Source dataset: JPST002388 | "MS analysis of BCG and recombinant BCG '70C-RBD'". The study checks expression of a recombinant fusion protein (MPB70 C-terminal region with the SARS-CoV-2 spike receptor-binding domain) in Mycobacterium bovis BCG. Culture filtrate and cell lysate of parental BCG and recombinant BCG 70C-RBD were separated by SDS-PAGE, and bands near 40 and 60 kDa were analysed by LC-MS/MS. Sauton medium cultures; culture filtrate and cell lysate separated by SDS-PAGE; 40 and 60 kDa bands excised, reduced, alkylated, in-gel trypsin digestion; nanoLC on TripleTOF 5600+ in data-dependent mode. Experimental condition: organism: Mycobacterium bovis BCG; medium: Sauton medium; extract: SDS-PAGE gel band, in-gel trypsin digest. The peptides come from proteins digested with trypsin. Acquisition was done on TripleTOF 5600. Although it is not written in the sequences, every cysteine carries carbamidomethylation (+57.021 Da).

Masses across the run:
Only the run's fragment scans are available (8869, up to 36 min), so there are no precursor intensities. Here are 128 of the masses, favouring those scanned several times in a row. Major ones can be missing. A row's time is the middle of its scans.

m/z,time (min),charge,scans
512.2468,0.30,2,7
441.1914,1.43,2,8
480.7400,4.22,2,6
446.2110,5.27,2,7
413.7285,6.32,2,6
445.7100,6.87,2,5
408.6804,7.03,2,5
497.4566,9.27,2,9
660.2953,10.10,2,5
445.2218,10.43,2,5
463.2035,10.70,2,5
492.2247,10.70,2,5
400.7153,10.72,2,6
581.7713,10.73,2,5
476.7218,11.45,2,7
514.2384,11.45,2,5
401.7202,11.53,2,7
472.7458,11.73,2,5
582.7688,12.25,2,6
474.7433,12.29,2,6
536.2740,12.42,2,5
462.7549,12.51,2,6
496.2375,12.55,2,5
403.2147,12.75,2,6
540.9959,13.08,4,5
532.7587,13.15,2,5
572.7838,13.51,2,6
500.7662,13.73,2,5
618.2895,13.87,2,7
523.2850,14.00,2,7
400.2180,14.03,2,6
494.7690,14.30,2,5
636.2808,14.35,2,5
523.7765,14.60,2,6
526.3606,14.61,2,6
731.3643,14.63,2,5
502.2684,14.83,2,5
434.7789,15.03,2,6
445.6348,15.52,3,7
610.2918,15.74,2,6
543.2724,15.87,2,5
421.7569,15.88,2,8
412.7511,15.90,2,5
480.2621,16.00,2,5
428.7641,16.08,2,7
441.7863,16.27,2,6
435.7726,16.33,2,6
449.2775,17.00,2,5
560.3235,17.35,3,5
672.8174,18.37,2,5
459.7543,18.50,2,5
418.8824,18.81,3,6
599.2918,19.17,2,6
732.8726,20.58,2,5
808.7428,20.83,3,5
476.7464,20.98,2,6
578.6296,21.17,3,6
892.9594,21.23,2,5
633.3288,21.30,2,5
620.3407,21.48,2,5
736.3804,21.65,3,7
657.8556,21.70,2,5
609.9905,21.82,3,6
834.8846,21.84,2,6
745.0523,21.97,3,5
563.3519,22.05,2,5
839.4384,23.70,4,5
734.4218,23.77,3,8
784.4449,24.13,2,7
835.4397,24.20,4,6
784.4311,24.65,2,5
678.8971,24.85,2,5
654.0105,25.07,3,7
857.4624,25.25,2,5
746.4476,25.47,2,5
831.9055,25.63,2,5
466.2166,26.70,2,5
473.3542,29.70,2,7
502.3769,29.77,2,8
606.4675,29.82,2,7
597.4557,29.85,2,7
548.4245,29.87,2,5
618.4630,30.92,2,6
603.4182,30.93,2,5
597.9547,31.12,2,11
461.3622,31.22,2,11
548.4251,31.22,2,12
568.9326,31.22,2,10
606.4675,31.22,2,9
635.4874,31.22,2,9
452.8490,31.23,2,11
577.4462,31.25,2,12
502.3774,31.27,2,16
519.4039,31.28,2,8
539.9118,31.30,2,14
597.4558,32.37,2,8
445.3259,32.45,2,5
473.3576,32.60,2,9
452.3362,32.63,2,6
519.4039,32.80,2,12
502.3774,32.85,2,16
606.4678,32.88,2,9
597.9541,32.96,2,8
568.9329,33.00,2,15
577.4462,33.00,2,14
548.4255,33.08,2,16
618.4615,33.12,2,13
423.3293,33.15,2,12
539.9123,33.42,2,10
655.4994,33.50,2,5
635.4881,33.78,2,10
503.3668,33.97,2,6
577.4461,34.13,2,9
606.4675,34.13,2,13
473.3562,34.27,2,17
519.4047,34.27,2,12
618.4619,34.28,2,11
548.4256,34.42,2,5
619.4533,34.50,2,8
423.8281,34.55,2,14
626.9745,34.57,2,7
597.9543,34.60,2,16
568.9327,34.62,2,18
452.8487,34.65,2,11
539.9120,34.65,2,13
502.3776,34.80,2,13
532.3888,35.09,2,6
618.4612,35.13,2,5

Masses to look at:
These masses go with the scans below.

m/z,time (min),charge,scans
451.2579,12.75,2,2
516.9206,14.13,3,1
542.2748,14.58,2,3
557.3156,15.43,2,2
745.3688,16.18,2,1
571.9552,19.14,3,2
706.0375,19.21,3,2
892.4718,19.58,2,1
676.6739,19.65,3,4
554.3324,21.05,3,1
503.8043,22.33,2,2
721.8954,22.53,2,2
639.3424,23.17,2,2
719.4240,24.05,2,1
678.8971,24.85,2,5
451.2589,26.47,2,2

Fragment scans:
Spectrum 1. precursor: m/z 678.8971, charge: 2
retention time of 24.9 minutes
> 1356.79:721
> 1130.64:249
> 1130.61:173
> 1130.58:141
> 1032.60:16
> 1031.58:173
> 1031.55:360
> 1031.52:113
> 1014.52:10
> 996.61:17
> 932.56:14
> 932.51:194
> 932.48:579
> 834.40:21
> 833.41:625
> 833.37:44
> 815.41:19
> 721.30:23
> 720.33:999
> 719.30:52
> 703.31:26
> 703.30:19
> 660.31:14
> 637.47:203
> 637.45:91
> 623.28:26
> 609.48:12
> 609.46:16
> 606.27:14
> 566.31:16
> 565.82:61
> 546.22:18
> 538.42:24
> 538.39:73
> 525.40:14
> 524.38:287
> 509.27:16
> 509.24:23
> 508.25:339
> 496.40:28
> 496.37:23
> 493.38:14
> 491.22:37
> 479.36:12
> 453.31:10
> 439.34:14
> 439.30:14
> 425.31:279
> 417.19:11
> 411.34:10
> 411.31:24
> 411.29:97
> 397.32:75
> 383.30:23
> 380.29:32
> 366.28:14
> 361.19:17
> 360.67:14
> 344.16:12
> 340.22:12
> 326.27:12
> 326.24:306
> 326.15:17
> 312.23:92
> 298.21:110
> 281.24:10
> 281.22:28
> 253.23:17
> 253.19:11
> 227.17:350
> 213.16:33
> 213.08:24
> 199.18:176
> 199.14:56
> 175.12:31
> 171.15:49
Best match: LIVVVLPDFGER (almost certain, 99%)
Assignments: 175.12 y1; 361.19 y3; 508.25 y4; 623.28 y5; 720.33 y6; 360.67 y6^2; 833.41 y7; 932.48 y8; 1031.55 y9; 1130.61 y10; 565.82 y10^2; 227.17 b2; 326.24 b3; 425.31 b4; 524.38 b5; 637.47 b6; 996.61 b9; 344.16 y3-NH3; 491.22 y4-NH3; 703.30 y6-NH3; 815.41 y7-H2O; 1014.52 y9-NH3; 199.18 a2; 397.32 a4; 1356.79 precursor; 199.14 VV internal; 213.16 IV internal; 298.21 VVV internal; 312.23 IVV internal; 411.29 IVVV internal; 546.22 PDFGE internal

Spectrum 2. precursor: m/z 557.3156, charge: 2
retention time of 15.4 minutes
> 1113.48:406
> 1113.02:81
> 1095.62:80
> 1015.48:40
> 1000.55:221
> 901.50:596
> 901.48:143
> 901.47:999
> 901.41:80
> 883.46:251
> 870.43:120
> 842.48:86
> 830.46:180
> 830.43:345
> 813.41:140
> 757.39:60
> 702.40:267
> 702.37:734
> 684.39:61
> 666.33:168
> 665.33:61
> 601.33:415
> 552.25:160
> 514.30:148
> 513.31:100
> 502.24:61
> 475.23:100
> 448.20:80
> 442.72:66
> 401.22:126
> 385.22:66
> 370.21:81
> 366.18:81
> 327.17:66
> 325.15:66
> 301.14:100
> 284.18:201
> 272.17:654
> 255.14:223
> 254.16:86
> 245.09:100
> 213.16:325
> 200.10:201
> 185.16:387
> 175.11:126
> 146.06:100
Best match: LVAQTSLEPR (almost certain, 99%)
Assignments: 272.17 y2; 514.30 y4; 601.33 y5; 702.37 y6; 830.43 y7; 901.48 y8; 1000.55 y9; 213.16 b2; 513.31 b5; 255.14 y2-NH3; 813.41 y7-NH3; 883.46 y8-H2O; 442.72 y8-NH3^2; 185.16 a2; 200.10 AQ internal

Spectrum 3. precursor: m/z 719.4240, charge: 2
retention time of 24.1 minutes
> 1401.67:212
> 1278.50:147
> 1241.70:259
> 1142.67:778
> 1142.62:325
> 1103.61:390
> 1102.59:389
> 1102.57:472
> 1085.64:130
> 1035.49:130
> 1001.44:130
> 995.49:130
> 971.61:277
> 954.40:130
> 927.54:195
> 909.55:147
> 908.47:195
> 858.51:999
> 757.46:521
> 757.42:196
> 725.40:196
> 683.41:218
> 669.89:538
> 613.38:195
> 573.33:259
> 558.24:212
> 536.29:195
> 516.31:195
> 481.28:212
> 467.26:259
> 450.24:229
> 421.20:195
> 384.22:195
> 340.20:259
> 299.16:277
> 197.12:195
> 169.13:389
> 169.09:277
Best match: VPVGNITAAVDLLR (almost certain, 99%)
Assignments: 516.31 y4; 757.46 y7; 858.51 y8; 971.61 y9; 1085.64 y10; 1142.67 y11; 1241.70 y12; 669.89 y13^2; 467.26 b5; 450.24 b5-NH3; 169.13 a2

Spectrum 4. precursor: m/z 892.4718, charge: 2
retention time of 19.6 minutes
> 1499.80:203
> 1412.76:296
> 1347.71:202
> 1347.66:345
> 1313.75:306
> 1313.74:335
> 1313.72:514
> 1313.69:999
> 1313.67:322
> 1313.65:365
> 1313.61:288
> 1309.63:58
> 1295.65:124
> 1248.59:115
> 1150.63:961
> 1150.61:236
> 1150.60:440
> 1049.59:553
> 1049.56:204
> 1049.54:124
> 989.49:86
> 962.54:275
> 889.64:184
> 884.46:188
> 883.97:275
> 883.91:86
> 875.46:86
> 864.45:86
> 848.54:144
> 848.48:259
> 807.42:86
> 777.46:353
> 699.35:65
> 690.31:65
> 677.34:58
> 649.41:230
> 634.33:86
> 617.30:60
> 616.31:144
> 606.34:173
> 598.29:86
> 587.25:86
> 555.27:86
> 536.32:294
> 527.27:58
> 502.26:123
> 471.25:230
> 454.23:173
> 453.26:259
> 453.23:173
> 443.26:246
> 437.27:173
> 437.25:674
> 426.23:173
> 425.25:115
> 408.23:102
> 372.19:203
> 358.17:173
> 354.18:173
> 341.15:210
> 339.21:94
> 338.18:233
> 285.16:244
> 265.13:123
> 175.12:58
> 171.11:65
Best match: LGNSVYTSNAQLVVYR (almost certain, 99%)
Assignments: 175.12 y1; 338.18 y2; 437.25 y3; 536.32 y4; 649.41 y5; 777.46 y6; 962.54 y8; 1049.56 y9; 1150.61 y10; 1313.69 y11; 1412.76 y12; 1499.80 y13; 807.42 y14^2; 171.11 b2; 285.16 b3; 372.19 b4; 471.25 b5; 634.33 b6; 1347.71 b13; 1295.65 y11-H2O; 354.18 b4-H2O; 454.23 b5-NH3; 616.31 b6-H2O; 617.30 b6-NH3; 989.49 b10-H2O; 443.26 a5; 883.97 precursor-NH3^2

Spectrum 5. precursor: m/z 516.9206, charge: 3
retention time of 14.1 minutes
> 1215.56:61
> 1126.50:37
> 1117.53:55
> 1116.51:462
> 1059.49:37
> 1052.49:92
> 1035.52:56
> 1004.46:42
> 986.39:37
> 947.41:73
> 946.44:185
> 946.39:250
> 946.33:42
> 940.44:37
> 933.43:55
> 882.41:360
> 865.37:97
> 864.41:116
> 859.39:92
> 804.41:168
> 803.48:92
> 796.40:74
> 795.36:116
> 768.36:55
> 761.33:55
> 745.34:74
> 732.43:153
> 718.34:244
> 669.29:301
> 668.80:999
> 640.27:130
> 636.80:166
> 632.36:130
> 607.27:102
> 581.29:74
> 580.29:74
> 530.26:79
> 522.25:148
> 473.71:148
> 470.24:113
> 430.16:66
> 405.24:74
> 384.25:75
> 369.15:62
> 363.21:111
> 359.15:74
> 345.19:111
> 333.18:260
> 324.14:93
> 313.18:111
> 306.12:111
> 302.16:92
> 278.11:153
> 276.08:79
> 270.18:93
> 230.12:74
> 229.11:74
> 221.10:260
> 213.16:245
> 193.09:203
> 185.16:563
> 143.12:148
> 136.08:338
Best match: LVGYGISNM(+15.99)QHGEK (almost certain, 99%)
Assignments: 333.18 y3; 745.34 y6; 473.71 y8^2; 1059.49 y9; 1116.51 y10; 668.80 y12^2; 718.34 y13^2; 213.16 b2; 270.18 b3; 882.41 y8-CH4SO; 185.16 a2; 278.11 GYG internal; 136.08 imm(Y)

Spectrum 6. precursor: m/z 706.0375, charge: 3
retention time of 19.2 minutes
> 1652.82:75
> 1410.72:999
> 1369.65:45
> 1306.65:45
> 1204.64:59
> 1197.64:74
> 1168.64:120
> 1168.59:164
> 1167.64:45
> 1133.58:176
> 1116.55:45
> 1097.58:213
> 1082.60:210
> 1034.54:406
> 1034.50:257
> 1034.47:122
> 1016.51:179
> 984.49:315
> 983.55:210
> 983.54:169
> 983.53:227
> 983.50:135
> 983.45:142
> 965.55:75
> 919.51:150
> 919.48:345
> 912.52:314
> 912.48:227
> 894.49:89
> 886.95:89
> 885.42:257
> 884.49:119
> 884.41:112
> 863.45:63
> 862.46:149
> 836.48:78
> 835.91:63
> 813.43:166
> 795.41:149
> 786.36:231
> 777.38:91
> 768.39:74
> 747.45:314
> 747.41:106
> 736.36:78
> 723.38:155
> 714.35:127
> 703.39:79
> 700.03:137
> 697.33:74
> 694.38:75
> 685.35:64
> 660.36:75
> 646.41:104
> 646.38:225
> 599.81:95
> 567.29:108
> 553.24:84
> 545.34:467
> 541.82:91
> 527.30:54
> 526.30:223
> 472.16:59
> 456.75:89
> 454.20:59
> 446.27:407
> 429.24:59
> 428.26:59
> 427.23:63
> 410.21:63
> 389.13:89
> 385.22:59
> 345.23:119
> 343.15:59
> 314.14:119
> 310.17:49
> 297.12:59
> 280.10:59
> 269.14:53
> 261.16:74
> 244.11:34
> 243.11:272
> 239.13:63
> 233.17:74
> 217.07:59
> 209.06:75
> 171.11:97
Best match: FLTNHTVVAVDGDTTVTGLR (almost certain, 99%)
Assignments: 345.23 y3; 446.27 y4; 545.34 y5; 646.38 y6; 747.45 y7; 862.46 y8; 919.48 y9; 1034.50 y10; 1133.58 y11; 567.29 y11^2; 261.16 b2; 714.35 b6; 813.43 b7; 912.48 b8; 456.75 b8^2; 983.53 b9; 1082.60 b10; 1197.64 b11; 1369.65 b13; 835.91 b16^2; 428.26 y4-H2O; 429.24 y4-NH3; 1016.51 y10-H2O; 1116.55 y11-NH3; 697.33 b6-NH3; 795.41 b7-H2O; 894.49 b8-H2O; 777.38 b15-H2O^2; 1652.82 b16-H2O; 233.17 a2; 700.03 precursor-H2O^3; 389.13 DGDT internal

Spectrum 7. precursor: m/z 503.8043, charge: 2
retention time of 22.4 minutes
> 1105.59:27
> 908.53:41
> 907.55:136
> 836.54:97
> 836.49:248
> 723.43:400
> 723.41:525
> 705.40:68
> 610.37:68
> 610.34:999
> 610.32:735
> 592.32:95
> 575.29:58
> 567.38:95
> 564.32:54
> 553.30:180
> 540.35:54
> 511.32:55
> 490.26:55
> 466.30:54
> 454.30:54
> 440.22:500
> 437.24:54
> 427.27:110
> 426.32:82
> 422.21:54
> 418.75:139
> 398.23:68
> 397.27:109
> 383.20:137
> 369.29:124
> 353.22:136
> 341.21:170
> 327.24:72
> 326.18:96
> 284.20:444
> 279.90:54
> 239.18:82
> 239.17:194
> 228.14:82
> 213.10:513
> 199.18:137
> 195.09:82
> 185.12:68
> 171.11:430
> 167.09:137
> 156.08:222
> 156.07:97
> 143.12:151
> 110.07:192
Best match: VAIIGLGGLGH (almost certain, 99%)
Assignments: 156.08 y1; 213.10 y2; 326.18 y3; 383.20 y4; 440.22 y5; 553.30 y6; 610.34 y7; 723.41 y8; 836.49 y9; 418.75 y9^2; 907.55 y10; 171.11 b2; 284.20 b3; 397.27 b4; 454.30 b5; 567.38 b6; 195.09 y2-H2O; 143.12 a2; 369.29 a4; 341.21 IGLG internal; 110.07 imm(H)

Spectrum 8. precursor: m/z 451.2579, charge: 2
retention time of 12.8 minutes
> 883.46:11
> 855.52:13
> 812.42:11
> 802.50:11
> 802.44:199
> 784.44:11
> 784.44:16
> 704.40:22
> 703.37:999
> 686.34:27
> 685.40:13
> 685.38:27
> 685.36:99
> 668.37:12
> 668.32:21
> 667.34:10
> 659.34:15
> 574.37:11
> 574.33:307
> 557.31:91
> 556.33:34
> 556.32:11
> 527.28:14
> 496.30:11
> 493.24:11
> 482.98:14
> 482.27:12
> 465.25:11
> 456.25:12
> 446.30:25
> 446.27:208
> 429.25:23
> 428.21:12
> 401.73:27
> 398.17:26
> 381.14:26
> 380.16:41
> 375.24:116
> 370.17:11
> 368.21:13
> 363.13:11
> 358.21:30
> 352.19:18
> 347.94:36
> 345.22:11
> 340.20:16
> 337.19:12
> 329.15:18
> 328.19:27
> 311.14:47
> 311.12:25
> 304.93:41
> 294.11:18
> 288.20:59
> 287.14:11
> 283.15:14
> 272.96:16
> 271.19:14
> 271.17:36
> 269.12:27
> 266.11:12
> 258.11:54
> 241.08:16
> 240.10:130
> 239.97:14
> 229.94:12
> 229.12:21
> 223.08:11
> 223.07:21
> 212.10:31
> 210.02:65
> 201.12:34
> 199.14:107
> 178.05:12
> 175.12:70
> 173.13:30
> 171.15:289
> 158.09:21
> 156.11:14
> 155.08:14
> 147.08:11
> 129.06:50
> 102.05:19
Best match: VVEQASLR (almost certain, 99%)
Assignments: 175.12 y1; 288.20 y2; 375.24 y3; 446.27 y4; 574.33 y5; 703.37 y6; 352.19 y6^2; 802.44 y7; 401.73 y7^2; 199.14 b2; 328.19 b3; 456.25 b4; 527.28 b5; 158.09 y1-NH3; 271.17 y2-NH3; 358.21 y3-NH3; 429.25 y4-NH3; 556.32 y5-H2O; 557.31 y5-NH3; 685.36 y6-H2O; 686.34 y6-NH3; 784.44 y7-H2O; 171.15 a2; 201.12 SL internal; 229.12 VE internal; 240.10 EQ-H2O internal; 258.11 EQ internal; 269.12 QAS-H2O internal; 287.14 QAS internal; 311.14 EQA-H2O internal; 329.15 EQA internal

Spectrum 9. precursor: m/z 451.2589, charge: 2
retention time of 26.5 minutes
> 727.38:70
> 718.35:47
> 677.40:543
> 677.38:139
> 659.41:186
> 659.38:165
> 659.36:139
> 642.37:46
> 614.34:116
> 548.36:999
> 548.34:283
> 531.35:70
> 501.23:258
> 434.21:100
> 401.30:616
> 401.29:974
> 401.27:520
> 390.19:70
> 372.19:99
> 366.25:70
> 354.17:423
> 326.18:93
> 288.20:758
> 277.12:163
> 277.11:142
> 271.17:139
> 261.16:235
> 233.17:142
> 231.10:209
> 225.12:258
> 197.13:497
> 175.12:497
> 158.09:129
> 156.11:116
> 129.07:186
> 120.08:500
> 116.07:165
Best match: (-17.03)-QIEFLIR (almost certain, 99%)
Assignments: 175.12 y1; 288.20 y2; 401.29 y3; 548.36 y4; 677.40 y5; 225.12 b2; 354.17 b3; 501.23 b4; 158.09 y1-NH3; 271.17 y2-NH3; 659.38 y5-H2O; 197.13 a2; 326.18 a3; 120.08 imm(F)

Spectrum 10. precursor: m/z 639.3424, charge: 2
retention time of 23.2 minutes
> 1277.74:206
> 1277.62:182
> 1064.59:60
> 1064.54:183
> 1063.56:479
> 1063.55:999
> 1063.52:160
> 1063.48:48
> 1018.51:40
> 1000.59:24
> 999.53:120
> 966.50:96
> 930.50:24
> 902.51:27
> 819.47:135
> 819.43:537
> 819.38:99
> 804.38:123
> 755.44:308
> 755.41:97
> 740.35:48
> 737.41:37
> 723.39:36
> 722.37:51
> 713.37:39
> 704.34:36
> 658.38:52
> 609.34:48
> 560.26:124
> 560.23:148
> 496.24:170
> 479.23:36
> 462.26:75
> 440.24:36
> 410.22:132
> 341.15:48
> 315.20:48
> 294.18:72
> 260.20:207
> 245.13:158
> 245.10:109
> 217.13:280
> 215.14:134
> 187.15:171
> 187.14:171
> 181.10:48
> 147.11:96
Best match: TLPFPM(+15.99)LSDIK (almost certain, 99%)
Assignments: 147.11 y1; 260.20 y2; 462.26 y4; 722.37 y6; 819.43 y7; 410.22 y7^2; 966.50 y8; 1063.55 y9; 215.14 b2; 1018.51 b9; 658.38 y6-CH4SO; 755.44 y7-CH4SO; 294.18 b3-H2O; 187.15 a2

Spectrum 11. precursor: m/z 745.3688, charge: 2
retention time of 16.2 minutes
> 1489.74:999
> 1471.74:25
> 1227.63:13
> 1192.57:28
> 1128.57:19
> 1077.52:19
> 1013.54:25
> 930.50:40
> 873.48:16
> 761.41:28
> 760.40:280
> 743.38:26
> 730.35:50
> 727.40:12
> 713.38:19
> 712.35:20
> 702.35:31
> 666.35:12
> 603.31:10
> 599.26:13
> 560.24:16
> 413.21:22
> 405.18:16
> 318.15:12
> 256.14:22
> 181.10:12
Best match: PTVDM(+15.99)GIPGASVSSR (highly likely, 90%)
Assignments: 760.40 y8; 873.48 y9; 930.50 y10; 1077.52 y11; 1192.57 y12; 413.21 b4; 560.24 b5; 730.35 b7; 743.38 y8-NH3; 1013.54 y11-CH4SO; 1128.57 y12-CH4SO; 1227.63 y13-CH4SO; 181.10 b2-H2O; 599.26 b6-H2O; 666.35 b7-CH4SO; 702.35 a7; 1489.74 precursor

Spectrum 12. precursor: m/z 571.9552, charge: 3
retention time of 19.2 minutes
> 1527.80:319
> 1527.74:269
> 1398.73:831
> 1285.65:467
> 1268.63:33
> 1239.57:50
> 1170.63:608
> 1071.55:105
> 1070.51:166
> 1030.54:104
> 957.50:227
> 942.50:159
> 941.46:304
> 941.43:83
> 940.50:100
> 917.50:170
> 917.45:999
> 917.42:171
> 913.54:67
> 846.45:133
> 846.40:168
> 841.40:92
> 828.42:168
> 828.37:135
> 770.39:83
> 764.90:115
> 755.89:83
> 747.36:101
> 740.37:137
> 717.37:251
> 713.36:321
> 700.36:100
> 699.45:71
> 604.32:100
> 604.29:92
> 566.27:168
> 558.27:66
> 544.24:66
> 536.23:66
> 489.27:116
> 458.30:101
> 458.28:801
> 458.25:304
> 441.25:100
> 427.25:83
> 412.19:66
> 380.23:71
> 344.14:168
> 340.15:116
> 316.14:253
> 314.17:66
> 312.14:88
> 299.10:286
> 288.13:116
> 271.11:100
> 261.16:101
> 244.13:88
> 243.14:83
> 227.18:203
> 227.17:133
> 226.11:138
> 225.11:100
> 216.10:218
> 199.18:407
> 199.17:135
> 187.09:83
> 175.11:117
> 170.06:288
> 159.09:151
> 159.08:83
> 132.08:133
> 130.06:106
Best match: WELDGRPLSSDPVSR (almost certain, 99%)
Assignments: 458.28 y4; 747.36 y7; 957.50 y9; 1170.63 y11; 1285.65 y12; 1398.73 y13; 1527.80 y14; 544.24 b4; 770.39 b14^2; 441.25 y4-NH3; 1268.63 y12-NH3; 755.89 y14-NH3^2; 1239.57 b11-NH3; 288.13 a2; 566.27 precursor-NH3^3; 159.09 imm(W)

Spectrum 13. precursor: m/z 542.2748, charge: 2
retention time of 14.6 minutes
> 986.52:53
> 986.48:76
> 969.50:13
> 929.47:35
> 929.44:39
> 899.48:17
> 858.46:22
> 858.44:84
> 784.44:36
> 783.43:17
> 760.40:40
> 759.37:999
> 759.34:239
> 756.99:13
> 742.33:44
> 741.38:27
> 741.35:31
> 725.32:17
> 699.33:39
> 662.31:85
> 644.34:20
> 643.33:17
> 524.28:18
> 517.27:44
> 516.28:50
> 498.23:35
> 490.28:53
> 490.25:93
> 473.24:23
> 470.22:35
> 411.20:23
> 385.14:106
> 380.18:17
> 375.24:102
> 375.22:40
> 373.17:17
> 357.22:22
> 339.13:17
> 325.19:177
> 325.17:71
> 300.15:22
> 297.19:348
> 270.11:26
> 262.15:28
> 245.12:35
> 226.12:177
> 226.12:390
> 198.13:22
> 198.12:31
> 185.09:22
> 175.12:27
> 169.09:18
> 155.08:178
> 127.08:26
Best match: PGAVPGDDLSR (almost certain, 99%)
Assignments: 175.12 y1; 262.15 y2; 375.24 y3; 490.25 y4; 662.31 y6; 759.37 y7; 380.18 y7^2; 858.44 y8; 929.47 y9; 986.48 y10; 155.08 b2; 226.12 b3; 325.19 b4; 245.12 y2-NH3; 357.22 y3-H2O; 473.24 y4-NH3; 741.35 y7-H2O; 742.33 y7-NH3; 297.19 a4; 270.11 PGD internal

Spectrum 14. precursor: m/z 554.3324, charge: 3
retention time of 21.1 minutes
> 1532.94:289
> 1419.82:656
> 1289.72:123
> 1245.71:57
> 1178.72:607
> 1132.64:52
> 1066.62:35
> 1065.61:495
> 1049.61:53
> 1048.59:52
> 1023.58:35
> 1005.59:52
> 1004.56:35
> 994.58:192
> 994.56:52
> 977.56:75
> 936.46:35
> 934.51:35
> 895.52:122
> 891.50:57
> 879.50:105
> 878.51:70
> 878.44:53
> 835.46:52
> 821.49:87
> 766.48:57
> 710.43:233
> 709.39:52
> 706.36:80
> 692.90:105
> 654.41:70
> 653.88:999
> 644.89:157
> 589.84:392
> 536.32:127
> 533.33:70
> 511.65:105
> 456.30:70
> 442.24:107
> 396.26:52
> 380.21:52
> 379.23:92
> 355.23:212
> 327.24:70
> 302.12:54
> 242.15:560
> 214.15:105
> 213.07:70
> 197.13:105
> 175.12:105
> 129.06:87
Best match: GALLQIAVGERPPLAR (almost certain, 99%)
Assignments: 175.12 y1; 456.30 y4; 895.52 y8; 994.58 y9; 1065.61 y10; 589.84 y11^2; 653.88 y12^2; 1419.82 y13; 710.43 y13^2; 1532.94 y14; 129.06 b2; 242.15 b3; 355.23 b4; 766.48 b8; 536.32 y5-NH3; 977.56 y9-NH3; 1048.59 y10-NH3; 1289.72 y12-NH3; 644.89 y12-H2O^2; 214.15 a3; 442.24 VGER internal

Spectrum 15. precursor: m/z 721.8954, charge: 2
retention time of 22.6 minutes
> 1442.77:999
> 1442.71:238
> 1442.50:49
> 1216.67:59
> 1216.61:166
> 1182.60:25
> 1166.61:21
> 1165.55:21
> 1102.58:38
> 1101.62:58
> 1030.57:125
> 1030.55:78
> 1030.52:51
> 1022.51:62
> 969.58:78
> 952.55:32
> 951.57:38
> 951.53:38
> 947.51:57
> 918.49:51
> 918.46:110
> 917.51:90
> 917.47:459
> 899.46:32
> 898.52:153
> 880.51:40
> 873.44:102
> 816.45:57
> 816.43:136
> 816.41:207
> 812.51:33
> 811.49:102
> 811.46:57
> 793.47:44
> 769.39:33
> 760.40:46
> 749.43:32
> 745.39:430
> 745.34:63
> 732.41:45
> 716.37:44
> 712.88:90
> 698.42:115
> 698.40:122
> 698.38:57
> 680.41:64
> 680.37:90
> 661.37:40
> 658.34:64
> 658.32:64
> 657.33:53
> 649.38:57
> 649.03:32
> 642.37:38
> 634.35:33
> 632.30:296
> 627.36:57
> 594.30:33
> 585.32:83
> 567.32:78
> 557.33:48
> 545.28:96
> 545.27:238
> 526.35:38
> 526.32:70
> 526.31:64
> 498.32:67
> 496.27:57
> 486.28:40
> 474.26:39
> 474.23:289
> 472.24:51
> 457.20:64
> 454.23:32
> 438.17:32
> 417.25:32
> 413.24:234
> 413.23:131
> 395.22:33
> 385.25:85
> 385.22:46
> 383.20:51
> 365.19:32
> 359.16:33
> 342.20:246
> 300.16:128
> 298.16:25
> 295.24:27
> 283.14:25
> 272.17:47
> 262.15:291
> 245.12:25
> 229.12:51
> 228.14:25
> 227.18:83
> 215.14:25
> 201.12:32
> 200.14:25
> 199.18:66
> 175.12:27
Best match: LLDAITALSAPDSR (almost certain, 99%)
Assignments: 175.12 y1; 262.15 y2; 474.23 y4; 545.27 y5; 632.30 y6; 745.39 y7; 816.43 y8; 917.47 y9; 1030.55 y10; 1216.61 y12; 227.18 b2; 342.20 b3; 413.24 b4; 526.32 b5; 627.36 b6; 698.40 b7; 811.49 b8; 898.52 b9; 969.58 b10; 245.12 y2-NH3; 359.16 y3-H2O; 457.20 y4-NH3; 899.46 y9-H2O; 680.41 b7-H2O; 793.47 b8-H2O; 880.51 b9-H2O; 199.18 a2; 385.25 a4; 498.32 a5; 712.88 precursor-H2O^2; 215.14 IT internal; 229.12 LD internal; 300.16 LDA internal

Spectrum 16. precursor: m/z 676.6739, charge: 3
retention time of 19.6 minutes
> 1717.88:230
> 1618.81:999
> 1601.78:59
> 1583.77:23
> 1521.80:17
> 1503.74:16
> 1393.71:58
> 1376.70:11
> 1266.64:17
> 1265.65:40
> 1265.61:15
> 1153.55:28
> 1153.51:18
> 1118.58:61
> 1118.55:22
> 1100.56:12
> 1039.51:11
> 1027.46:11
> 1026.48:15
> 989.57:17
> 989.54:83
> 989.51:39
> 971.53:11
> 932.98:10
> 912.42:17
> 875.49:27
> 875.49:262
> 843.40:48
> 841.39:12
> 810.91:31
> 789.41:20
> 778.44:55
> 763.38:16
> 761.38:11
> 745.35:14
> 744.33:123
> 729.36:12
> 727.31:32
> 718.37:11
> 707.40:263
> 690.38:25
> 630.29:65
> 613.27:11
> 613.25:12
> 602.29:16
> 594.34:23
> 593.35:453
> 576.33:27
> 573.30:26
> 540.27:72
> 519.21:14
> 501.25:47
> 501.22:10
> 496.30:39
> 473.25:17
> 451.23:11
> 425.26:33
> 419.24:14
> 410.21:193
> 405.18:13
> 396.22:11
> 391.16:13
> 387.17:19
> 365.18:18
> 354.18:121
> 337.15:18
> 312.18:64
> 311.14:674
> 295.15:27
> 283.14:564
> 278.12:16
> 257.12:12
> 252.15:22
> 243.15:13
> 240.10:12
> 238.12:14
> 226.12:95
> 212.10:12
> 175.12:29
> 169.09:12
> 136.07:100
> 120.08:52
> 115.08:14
Best match: YFVPQQFENPANPAIHR (almost certain, 99%)
Assignments: 175.12 y1; 312.18 y2; 425.26 y3; 496.30 y4; 593.35 y5; 707.40 y6; 778.44 y7; 875.49 y8; 989.54 y9; 1118.58 y10; 1265.65 y11; 1393.71 y12; 761.38 y13^2; 1618.81 y14; 540.27 y14^3; 1717.88 y15; 573.30 y15^3; 932.98 y16^2; 311.14 b2; 410.21 b3; 763.38 b6; 1153.55 b9; 295.15 y2-NH3; 576.33 y5-NH3; 690.38 y6-NH3; 1100.56 y10-H2O; 1376.70 y12-NH3; 1503.74 y13-H2O; 1601.78 y14-NH3; 745.35 b6-H2O; 283.14 a2; 212.10 NP internal; 226.12 PQ internal; 257.12 QQ internal; 354.18 PQQ internal; 387.17 QFE-H2O internal; 391.16 FEN internal; 396.22 NPAI internal; 405.18 QFE internal; 419.24 PAIH internal; 451.23 PANPA internal; 501.25 PQQF internal; 630.29 PQQFE internal; 744.33 PQQFEN internal; 120.08 imm(F); 136.07 imm(Y)

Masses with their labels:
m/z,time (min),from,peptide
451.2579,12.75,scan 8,VVEQASLR
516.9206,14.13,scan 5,LVGYGISNM(+15.99)QHGEK
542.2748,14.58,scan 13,PGAVPGDDLSR
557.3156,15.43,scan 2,LVAQTSLEPR
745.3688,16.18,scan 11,PTVDM(+15.99)GIPGASVSSR
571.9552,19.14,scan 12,WELDGRPLSSDPVSR
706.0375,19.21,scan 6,FLTNHTVVAVDGDTTVTGLR
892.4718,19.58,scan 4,LGNSVYTSNAQLVVYR
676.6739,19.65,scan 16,YFVPQQFENPANPAIHR
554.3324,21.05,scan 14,GALLQIAVGERPPLAR
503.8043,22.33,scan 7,VAIIGLGGLGH
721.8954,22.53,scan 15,LLDAITALSAPDSR
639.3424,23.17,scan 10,TLPFPM(+15.99)LSDIK
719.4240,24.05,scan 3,VPVGNITAAVDLLR
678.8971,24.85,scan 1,LIVVVLPDFGER
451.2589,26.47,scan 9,(-17.03)-QIEFLIR